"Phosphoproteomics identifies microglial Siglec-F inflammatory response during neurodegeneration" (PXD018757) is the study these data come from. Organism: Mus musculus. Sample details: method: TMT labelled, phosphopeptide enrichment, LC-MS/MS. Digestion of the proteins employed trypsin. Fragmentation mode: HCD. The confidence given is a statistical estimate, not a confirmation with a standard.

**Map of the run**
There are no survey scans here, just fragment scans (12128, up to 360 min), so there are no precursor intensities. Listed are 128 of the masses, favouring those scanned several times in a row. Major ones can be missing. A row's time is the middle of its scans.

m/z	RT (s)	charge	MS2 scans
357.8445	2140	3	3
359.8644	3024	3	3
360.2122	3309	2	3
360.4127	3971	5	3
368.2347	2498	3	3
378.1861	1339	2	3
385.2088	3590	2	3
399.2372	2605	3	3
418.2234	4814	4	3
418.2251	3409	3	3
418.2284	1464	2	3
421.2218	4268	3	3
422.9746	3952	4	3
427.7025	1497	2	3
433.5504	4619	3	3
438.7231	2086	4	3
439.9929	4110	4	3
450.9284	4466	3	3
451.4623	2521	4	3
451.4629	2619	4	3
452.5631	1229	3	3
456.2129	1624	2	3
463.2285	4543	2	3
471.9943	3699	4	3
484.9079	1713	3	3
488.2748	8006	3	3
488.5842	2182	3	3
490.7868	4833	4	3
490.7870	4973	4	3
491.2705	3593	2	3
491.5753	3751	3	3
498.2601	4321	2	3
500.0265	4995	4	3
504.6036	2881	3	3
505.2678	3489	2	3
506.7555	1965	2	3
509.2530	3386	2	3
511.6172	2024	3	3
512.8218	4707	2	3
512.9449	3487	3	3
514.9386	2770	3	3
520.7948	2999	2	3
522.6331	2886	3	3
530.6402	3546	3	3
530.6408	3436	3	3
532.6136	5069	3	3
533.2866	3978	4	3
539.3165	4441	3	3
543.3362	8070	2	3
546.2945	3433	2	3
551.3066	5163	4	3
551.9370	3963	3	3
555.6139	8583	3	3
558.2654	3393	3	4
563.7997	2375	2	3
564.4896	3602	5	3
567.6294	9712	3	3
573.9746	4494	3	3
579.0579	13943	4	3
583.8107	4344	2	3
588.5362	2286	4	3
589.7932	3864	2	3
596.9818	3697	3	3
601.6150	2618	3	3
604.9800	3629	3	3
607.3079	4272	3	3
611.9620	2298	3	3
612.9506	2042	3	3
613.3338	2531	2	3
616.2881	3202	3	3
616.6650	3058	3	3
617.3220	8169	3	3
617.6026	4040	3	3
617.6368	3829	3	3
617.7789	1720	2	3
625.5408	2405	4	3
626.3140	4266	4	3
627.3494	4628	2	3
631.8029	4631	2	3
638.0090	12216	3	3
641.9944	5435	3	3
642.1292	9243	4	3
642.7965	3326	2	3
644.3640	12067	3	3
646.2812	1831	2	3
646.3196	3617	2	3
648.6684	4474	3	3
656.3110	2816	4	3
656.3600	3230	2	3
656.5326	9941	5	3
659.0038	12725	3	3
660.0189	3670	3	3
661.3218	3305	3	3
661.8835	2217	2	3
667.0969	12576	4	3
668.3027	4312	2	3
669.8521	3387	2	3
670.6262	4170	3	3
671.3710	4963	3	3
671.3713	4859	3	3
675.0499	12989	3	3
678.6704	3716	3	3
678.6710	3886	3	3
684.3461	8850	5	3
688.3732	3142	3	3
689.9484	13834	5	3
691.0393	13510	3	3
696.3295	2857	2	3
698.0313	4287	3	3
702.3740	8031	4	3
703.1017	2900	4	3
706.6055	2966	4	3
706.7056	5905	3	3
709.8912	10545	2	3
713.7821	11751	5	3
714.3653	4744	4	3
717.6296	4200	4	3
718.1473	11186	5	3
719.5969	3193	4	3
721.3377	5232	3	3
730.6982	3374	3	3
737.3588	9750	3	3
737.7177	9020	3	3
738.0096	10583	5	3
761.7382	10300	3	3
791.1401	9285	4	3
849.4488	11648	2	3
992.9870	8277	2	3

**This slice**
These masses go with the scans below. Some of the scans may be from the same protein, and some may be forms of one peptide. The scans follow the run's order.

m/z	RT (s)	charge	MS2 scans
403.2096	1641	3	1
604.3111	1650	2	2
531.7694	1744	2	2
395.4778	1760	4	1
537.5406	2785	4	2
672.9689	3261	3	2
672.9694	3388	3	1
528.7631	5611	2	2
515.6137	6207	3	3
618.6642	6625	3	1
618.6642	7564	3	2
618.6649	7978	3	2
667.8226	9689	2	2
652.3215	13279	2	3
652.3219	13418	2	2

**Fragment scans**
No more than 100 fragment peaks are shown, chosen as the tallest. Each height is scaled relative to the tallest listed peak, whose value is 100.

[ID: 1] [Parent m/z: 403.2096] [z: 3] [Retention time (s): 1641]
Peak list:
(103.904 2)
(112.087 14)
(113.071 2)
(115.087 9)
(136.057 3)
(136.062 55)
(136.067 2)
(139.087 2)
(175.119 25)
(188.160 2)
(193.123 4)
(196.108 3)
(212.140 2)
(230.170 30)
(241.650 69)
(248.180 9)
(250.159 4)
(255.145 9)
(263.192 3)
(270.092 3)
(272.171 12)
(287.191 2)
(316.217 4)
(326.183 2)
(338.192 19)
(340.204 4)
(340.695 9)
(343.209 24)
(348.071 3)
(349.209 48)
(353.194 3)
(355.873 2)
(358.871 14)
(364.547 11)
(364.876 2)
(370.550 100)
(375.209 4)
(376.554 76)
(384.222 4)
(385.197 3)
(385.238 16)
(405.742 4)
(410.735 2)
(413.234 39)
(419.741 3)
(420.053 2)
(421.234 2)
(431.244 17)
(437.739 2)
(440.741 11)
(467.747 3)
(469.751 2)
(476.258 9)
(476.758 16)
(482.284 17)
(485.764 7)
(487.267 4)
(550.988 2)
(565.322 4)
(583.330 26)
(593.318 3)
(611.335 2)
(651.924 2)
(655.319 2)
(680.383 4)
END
Ions assigned: 112.087 imm R-NH3 | 175.119 y1 | 230.170 whole tag | 250.159 y4 2+ | 255.145 y2-NH3 | 272.171 y2 | 287.191 b1 | 316.217 a2 | 326.183 y3-NH3 | 340.204 y6-H2O 2+ | 340.695 y6-NH3 2+ | 343.209 y3 | 349.209 y6 2+ | 370.550 precursor-H3PO4 3+ | 384.222 b6-H3PO4 2+ | 413.234 b3-H3PO4 | 419.741 b7-H3PO4 2+ | 482.284 y4-NH3 | 583.330 y5-NH3 | 611.335 b5-H3PO4 | 680.383 y6-NH3
Peptide candidates: {"(tmt)-GGS(ph)PTRAPR": "99%"}

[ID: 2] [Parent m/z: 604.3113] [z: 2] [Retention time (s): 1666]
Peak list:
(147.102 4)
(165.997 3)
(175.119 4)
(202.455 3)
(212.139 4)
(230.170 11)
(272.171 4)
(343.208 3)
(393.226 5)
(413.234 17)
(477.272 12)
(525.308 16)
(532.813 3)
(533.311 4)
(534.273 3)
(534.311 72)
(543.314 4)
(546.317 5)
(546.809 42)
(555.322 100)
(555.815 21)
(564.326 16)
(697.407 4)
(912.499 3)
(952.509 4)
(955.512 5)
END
Same neutral mass as scan 1, at another charge and at about the same time. Recurring here: that scan's y1, y2 and y3.
Ions assigned: 175.119 y1 | 230.170 whole tag | 272.171 y2 | 343.208 y3 | 413.234 b3-H3PO4 | 555.322 precursor-H3PO4 2+ | 697.407 y6
Peptide candidates: {"(tmt)-GGS(ph)PTRAPR": "99%"}

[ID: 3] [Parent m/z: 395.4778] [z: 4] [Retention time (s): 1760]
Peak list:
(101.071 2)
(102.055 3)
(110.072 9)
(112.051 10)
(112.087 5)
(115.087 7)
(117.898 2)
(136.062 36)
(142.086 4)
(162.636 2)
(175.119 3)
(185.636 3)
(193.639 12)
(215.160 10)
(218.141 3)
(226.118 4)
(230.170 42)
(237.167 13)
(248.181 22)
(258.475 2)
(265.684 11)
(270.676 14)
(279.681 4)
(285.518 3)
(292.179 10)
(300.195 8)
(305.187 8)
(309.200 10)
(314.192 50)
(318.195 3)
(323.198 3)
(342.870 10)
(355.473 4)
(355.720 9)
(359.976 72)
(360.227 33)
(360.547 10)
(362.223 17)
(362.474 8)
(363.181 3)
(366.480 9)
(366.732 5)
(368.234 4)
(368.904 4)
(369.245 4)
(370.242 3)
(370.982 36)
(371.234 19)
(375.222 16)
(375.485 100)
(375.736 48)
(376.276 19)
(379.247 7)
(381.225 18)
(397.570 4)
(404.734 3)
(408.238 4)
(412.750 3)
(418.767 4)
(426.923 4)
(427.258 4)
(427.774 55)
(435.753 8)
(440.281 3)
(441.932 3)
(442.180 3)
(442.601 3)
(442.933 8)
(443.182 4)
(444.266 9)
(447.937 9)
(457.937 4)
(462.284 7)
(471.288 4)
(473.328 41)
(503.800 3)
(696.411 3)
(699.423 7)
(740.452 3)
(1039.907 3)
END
Ions assigned: 101.071 imm Q | 112.087 imm R-NH3 | 193.639 b1 2+ | 230.170 whole tag | 237.167 y2 2+ | 270.676 b3-H2O 2+ | 279.681 b3 2+ | 285.518 y5 3+ | 314.192 b4-H3PO4 2+ | 363.181 b4 2+ | 370.982 precursor-H3PO4 4+ | 371.234 precursor-H3PO4 4+ isotope | 376.276 y1 | 379.247 y4 2+ | 427.774 y5 2+ | 440.281 b2-NH3 | 462.284 y6-H3PO4 2+ | 473.328 y2
Peptide candidates: {"(tmt)-RATS(ph)PQRPK(tmt)": "70%", "(tmt)-RAT(ph)SPQRPK(tmt)": "25%"}
The site of the modification is ambiguous.

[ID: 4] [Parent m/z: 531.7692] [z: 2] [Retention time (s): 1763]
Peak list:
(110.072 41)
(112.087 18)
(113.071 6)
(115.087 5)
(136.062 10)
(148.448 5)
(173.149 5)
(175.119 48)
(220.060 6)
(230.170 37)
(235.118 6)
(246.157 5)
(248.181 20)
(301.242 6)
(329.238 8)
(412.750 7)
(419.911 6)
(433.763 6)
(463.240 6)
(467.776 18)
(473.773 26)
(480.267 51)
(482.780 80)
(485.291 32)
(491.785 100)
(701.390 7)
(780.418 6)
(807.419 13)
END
Ions assigned: 110.072 imm H | 112.087 imm R-NH3 | 175.119 y1 | 230.170 whole tag | 235.118 int(PH) | 246.157 y2 | 301.242 a1 | 329.238 b1 | 463.240 y4-NH3 | 480.267 y4 | 482.780 precursor-H3PO4 2+ | 485.291 b3-H3PO4
Peptide candidates: {"(tmt)-VSS(ph)PHAR": "80%", "(tmt)-VS(ph)SPHAR": "15%"}
The site of the modification is ambiguous.

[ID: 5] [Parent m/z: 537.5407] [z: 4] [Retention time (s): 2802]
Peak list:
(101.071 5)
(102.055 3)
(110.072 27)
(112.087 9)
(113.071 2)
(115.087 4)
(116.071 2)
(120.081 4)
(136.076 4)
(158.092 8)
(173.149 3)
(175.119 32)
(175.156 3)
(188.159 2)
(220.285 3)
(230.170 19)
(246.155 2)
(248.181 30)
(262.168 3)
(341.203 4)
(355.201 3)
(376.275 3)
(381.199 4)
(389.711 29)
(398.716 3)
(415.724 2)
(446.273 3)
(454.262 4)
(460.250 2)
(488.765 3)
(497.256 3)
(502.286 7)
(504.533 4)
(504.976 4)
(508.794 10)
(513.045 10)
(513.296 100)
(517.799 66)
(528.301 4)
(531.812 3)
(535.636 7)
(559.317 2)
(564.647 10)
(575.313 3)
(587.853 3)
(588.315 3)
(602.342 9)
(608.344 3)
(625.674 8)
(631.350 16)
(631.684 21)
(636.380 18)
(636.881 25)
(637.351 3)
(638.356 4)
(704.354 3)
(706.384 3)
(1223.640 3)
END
Ions assigned: 102.055 imm E | 110.072 imm H | 112.087 imm R-NH3 | 158.092 y1-NH3 | 175.119 y1 | 230.170 whole tag | 246.155 y2 | 262.168 b2 2+ | 355.201 b4 2+ | 389.711 b5-H3PO4 2+ | 446.273 y4 | 513.045 precursor-H3PO4 4+ | 575.313 y5 | 587.853 y8 2+ | 636.380 y9 2+ | 636.881 y9 2+ isotope | 704.354 y6
Peptide candidates: {"(tmt)-HREGS(ph)PLK(tmt)EESLAR": "99%"}

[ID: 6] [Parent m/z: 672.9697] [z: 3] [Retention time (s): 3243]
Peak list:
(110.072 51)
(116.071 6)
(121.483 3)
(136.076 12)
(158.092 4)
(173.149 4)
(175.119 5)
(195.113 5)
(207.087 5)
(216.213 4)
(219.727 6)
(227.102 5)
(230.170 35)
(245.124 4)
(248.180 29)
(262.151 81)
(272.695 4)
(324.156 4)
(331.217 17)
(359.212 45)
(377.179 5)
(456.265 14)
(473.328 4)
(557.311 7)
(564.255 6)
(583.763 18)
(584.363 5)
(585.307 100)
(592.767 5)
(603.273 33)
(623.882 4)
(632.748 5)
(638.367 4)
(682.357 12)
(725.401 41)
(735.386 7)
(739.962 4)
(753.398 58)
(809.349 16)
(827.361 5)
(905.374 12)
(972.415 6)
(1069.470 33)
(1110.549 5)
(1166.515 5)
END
Ions assigned: 110.072 imm H | 136.076 imm Y | 158.092 y1-NH3 | 175.119 y1 | 195.113 int(PP) | 227.102 int(PE) | 230.170 whole tag | 245.124 y2-NH3 | 262.151 y2 | 324.156 int(PEP) | 331.217 a1 | 359.212 b1 | 377.179 y3 | 456.265 b2 | 557.311 a3 | 583.763 y10-H3PO4 2+ | 585.307 b3 | 603.273 y5 | 632.748 y10 2+ | 682.357 b4 | 725.401 a5 | 735.386 b5-H2O | 753.398 b5 | 809.349 y7-H3PO4 | 972.415 y8-H3PO4 | 1069.470 y9-H3PO4 | 1166.515 y10-H3PO4
Peptide candidates: {"(tmt)-EPEPAPPYHS(ph)PEDSR": "99%"}

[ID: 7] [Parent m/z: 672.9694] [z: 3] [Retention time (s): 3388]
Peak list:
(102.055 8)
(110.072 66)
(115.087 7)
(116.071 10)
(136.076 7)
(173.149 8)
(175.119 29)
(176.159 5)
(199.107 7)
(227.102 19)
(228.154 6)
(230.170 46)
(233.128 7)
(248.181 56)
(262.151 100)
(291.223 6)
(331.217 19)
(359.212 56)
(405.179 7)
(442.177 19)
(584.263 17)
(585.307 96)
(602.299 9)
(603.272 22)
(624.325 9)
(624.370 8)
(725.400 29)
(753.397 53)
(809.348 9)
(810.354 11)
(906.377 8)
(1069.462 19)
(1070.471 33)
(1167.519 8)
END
Same precursor as scan 6, but 2 min later. The peaks in common include scan 6's b1, b3, b5, y1, y2 and y5.
Ions assigned: 102.055 imm E | 110.072 imm H | 136.076 imm Y | 175.119 y1 | 199.107 int(PE-CO) | 227.102 int(PE) | 230.170 whole tag | 262.151 y2 | 331.217 a1 | 359.212 b1 | 405.179 y7-H3PO4 2+ | 585.307 b3 | 603.272 y5 | 725.400 a5 | 753.397 b5 | 809.348 y7-H3PO4 | 1069.462 y9-H3PO4
Peptide candidates: {"(tmt)-EPEPAPPYHS(ph)PEDSR": "99%"}

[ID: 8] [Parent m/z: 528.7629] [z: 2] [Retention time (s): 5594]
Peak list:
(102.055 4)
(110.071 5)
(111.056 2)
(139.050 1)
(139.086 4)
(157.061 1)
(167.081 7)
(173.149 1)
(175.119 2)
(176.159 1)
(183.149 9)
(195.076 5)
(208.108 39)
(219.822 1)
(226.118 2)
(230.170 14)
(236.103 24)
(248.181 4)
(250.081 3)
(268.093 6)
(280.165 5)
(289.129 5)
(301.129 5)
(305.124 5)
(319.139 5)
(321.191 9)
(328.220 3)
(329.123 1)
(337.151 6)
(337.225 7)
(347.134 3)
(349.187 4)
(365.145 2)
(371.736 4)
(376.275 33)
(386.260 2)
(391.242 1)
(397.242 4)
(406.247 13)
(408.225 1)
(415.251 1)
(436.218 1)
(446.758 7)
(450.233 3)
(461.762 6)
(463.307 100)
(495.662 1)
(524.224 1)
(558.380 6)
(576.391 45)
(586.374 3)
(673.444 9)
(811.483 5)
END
Ions assigned: 102.055 a1 | 230.170 whole tag | 328.220 y4-H2O 2+ | 337.225 y4 2+ | 371.736 y5-H3PO4 2+ | 376.275 y1 | 415.251 y6-H3PO4 2+ | 463.307 y2 | 558.380 y3-H2O | 576.391 y3 | 673.444 y4
Peptide candidates: {"(ac)-SSS(ph)PLSK(tmt)": "95%"}

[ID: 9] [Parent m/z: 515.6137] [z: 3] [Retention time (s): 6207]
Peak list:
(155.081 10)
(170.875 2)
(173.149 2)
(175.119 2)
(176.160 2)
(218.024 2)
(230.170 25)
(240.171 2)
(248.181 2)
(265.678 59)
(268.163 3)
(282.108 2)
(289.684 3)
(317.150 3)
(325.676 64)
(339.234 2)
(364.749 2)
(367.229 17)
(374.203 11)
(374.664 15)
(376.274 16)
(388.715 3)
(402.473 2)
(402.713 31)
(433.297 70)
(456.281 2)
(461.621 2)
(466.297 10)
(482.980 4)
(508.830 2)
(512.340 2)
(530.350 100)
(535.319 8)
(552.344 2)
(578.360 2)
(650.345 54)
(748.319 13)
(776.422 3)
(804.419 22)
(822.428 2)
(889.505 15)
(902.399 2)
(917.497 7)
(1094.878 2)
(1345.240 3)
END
Ions assigned: 155.081 int(PG) | 230.170 whole tag | 265.678 y3 2+ | 268.163 b3-H3PO4 2+ | 317.150 b3 2+ | 325.676 b4-H3PO4 2+ | 339.234 a1 | 367.229 b1 | 374.203 b5-H3PO4 2+ | 374.664 b4 2+ | 376.274 y1 | 402.713 b6-H3PO4 2+ | 433.297 y2 | 466.297 b2 | 512.340 y3-H2O | 530.350 y3 | 535.319 b3-H3PO4 | 650.345 b4-H3PO4 | 748.319 b4 | 804.419 b6-H3PO4 | 902.399 b6 | 917.497 b7-H3PO4
Peptide candidates: {"(tmt)-HVS(ph)DPGLPGK(tmt)": "99%"}

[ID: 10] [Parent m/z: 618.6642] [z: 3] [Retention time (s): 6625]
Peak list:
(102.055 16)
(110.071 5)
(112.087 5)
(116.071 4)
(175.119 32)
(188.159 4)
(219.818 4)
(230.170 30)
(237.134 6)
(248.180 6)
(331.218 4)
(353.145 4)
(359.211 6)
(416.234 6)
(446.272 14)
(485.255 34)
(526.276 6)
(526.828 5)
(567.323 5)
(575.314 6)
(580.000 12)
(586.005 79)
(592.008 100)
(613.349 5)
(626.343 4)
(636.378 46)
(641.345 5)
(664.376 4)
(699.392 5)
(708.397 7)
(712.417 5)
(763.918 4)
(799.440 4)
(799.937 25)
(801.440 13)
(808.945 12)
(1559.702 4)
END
Relative to scan 5, the neutral mass is about 293.16 Da lighter. Shared peaks include that scan's y1, y4, y5 and y9 2+.
Ions assigned: 102.055 imm E | 112.087 imm R-NH3 | 175.119 y1 | 230.170 whole tag | 331.218 a1 | 359.211 b1 | 416.234 b2 | 446.272 y4 | 485.255 b3-H3PO4 | 526.828 b6-H3PO4 2+ | 575.314 y5 | 586.005 precursor-H3PO4 3+ | 636.378 y9 2+ | 699.392 b9-H3PO4 2+
Peptide candidates: {"(tmt)-EGS(ph)PLK(tmt)EESLAR": "99%"}

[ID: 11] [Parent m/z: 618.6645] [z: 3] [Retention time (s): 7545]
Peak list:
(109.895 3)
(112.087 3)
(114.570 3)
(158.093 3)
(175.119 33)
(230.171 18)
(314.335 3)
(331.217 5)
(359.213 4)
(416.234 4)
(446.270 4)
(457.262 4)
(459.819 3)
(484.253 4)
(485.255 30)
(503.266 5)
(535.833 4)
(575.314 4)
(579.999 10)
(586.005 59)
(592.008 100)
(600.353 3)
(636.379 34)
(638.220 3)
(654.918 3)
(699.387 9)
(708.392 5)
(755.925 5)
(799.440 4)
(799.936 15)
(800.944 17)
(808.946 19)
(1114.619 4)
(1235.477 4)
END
Same precursor as scan 10, but 15 min later. Shared peaks include that scan's b1, b2, y1, y4, y5 and y9 2+.
Ions assigned: 112.087 imm R-NH3 | 158.093 y1-NH3 | 175.119 y1 | 230.171 whole tag | 331.217 a1 | 359.213 b1 | 416.234 b2 | 446.270 y4 | 485.255 b3-H3PO4 | 575.314 y5 | 586.005 precursor-H3PO4 3+ | 636.379 y9 2+ | 699.387 b9-H3PO4 2+ | 755.925 b10-H3PO4 2+
Peptide candidates: {"(tmt)-EGS(ph)PLK(tmt)EESLAR": "95%", "(tmt)-EGSPLK(tmt)EES(ph)LAR": "5%"}
The site of the modification is ambiguous.

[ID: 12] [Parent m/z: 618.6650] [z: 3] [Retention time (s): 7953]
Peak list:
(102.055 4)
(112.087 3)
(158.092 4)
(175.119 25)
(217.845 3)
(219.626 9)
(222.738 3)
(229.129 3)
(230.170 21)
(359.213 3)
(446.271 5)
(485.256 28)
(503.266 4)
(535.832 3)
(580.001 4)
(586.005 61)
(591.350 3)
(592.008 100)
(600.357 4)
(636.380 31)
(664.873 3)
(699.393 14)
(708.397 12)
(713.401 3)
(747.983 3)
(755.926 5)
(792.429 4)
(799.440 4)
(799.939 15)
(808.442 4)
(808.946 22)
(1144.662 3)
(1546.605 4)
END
Ions assigned: 102.055 imm E | 112.087 imm R-NH3 | 158.092 y1-NH3 | 175.119 y1 | 229.129 y2-NH3 | 230.170 whole tag | 359.213 b1 | 485.256 b3-H2O | 503.266 b3 | 535.832 b6 2+ | 586.005 precursor-H3PO4 3+ | 591.350 b7-H2O 2+ | 600.357 b7 2+ | 664.873 b8 2+ | 699.393 b9-H3PO4 2+ | 713.401 b5 | 755.926 b10-H3PO4 2+
Peptide candidates: {"(tmt)-EGSPLK(tmt)EES(ph)LAR": "75%", "(tmt)-EGS(ph)PLK(tmt)EESLAR": "25%"}
The site of the modification is ambiguous.

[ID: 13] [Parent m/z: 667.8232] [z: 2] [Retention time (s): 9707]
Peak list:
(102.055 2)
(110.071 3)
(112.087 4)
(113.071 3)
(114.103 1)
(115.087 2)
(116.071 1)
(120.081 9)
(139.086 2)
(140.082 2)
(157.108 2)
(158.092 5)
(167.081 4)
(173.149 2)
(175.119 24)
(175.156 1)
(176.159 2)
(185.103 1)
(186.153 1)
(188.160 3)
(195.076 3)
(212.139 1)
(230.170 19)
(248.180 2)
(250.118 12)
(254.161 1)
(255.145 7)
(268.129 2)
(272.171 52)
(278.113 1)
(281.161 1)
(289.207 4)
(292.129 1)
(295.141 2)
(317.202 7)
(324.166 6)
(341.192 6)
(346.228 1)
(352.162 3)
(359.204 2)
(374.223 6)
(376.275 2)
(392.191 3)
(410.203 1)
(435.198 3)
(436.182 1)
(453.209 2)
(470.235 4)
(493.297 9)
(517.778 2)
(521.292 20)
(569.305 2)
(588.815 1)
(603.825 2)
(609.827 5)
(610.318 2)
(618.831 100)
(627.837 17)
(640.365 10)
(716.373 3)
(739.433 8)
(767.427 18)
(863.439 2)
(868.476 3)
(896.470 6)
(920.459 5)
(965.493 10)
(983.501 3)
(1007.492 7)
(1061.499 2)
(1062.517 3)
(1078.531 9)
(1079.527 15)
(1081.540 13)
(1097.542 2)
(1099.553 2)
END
Ions assigned: 102.055 imm E | 112.087 imm R-NH3 | 120.081 imm F | 157.108 y1-H2O | 158.092 y1-NH3 | 175.119 y1 | 230.170 whole tag | 254.161 y2-H2O | 255.145 y2-NH3 | 272.171 y2 | 289.207 a1 | 317.202 b1 | 341.192 y3-H3PO4 | 346.228 a2 | 352.162 int(GFF) | 374.223 b2 | 470.235 y4-H3PO4 | 493.297 a3 | 521.292 b3 | 569.305 y5-H3PO4 | 618.831 precursor-H3PO4 2+ | 716.373 y6-H3PO4 | 739.433 a5 | 767.427 b5 | 863.439 y7-H3PO4 | 868.476 a6 | 896.470 b6 | 920.459 y8-H3PO4 | 965.493 b7-H3PO4
Peptide candidates: {"(tmt)-SGFFVES(ph)PR": "99%"}

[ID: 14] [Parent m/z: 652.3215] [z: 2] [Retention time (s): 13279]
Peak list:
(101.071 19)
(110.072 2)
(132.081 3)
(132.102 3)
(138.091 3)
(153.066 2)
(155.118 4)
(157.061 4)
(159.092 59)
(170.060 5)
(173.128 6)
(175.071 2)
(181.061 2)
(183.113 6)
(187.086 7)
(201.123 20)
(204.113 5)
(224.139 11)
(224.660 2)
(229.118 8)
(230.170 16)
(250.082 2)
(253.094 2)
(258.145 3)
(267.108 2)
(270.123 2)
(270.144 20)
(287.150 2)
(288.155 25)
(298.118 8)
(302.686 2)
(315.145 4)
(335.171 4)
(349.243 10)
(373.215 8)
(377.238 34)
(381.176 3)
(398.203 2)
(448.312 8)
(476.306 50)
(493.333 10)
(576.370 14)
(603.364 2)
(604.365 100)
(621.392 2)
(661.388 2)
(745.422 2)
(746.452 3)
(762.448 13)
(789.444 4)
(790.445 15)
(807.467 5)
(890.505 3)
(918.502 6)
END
Ions assigned: 101.071 imm Q | 132.102 y1 | 159.092 imm W | 201.123 y2-H3PO4 | 230.170 whole tag | 287.150 int(QW-CO) | 288.155 y3-H3PO4 | 315.145 int(QW) | 349.243 a1 | 377.238 b1 | 448.312 a2 | 476.306 b2 | 576.370 a3 | 604.365 b3 | 762.448 a4 | 790.445 b4 | 890.505 a5 | 918.502 b5
Peptide candidates: {"(tmt)-FVQWQSS(ph)I": "70%", "(tmt)-FVQWQS(ph)SI": "30%"}
The site of the modification is ambiguous.

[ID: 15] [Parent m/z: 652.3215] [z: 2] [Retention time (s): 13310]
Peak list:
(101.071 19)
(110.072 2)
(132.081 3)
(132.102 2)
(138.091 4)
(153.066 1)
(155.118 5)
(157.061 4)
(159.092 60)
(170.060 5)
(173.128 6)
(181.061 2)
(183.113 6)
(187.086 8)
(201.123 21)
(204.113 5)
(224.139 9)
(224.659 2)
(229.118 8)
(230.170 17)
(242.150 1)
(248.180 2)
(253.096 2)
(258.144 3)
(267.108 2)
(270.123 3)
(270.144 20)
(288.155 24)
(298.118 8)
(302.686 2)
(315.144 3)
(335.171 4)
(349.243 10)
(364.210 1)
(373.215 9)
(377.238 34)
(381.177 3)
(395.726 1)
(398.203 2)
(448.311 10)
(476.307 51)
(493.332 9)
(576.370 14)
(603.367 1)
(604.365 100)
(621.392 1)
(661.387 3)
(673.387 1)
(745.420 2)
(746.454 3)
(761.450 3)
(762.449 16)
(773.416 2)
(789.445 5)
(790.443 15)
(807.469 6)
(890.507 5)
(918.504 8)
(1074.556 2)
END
Ions assigned: 101.071 imm Q | 132.102 y1 | 159.092 imm W | 201.123 y2-H3PO4 | 230.170 whole tag | 288.155 y3-H3PO4 | 315.144 int(QW) | 349.243 a1 | 377.238 b1 | 448.311 a2 | 476.307 b2 | 576.370 a3 | 604.365 b3 | 762.449 a4 | 773.416 b4-NH3 | 790.443 b4 | 890.507 a5 | 918.504 b5 | 1074.556 b7-H3PO4
Peptide candidates: {"(tmt)-FVQWQSS(ph)I": "60%", "(tmt)-FVQWQS(ph)SI": "35%"}
The site of the modification is ambiguous.

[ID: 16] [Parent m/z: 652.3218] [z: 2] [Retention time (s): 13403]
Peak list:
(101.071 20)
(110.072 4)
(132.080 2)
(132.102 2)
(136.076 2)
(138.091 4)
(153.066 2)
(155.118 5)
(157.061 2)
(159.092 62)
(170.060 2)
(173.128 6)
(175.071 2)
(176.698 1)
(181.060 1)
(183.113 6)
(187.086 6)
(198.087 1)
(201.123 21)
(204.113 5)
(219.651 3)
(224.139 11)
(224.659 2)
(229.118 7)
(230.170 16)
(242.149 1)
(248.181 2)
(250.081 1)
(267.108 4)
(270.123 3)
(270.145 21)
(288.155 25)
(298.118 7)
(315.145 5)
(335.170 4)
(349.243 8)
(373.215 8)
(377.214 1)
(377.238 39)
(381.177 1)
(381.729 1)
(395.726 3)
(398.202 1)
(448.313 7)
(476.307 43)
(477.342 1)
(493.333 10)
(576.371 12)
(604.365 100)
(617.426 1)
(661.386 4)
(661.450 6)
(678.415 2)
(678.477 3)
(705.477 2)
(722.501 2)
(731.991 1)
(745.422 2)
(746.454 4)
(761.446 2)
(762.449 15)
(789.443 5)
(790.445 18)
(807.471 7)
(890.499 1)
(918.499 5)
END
Ions assigned: 101.071 imm Q | 132.102 y1 | 159.092 imm W | 201.123 y2-H3PO4 | 230.170 whole tag | 288.155 y3-H3PO4 | 315.145 int(QW) | 349.243 a1 | 377.238 b1 | 448.313 a2 | 476.307 b2 | 576.371 a3 | 604.365 b3 | 762.449 a4 | 790.445 b4 | 918.499 b5
Peptide candidates: {"(tmt)-FVQWQSS(ph)I": "65%", "(tmt)-FVQWQS(ph)SI": "25%"}
The site of the modification is ambiguous.

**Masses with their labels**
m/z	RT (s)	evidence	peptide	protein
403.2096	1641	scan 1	(tmt)-GGS(ph)PTRAPR	Mobp
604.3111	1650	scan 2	(tmt)-GGS(ph)PTRAPR	Mobp
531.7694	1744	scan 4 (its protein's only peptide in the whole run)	(tmt)-VSS(ph)PHAR (site uncertain)	Cspg5 (rests on one peptide)
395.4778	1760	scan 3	(tmt)-RATS(ph)PQRPK(tmt) (site uncertain)	Mobp
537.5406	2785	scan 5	(tmt)-HREGS(ph)PLK(tmt)EESLAR	Ermn
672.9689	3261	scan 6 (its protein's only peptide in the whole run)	(tmt)-EPEPAPPYHS(ph)PEDSR	Kcnq2 (rests on one peptide)
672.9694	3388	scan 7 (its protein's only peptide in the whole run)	(tmt)-EPEPAPPYHS(ph)PEDSR	Kcnq2 (rests on one peptide)
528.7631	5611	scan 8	(ac)-SSS(ph)PLSK(tmt)	Uba1
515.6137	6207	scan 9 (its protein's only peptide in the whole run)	(tmt)-HVS(ph)DPGLPGK(tmt)	Kcnh7 (rests on one peptide)
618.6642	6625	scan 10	(tmt)-EGS(ph)PLK(tmt)EESLAR	Ermn
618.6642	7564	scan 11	(tmt)-EGS(ph)PLK(tmt)EESLAR (site uncertain)	Ermn
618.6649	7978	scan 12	(tmt)-EGSPLK(tmt)EES(ph)LAR (site uncertain)	Ermn
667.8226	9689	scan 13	(tmt)-SGFFVES(ph)PR	Kcnb1
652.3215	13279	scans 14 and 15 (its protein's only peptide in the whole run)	(tmt)-FVQWQSS(ph)I (site uncertain)	Ttyh1 (rests on one peptide)
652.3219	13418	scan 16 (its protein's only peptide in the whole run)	(tmt)-FVQWQSS(ph)I (site uncertain)	Ttyh1 (rests on one peptide)

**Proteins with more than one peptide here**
- Scans 1, 2 and 3: 2 peptides of Myelin-associated oligodendrocyte basic protein (Mobp, Q9D2P8). These scans cover residues 71-79 and 160-168 of its 170 residues.
- Scans 5, 10, 11 and 12: 2 peptides of Ermin (Ermn, Q5EBJ4). These scans cover residues 207-220 of its 281 residues.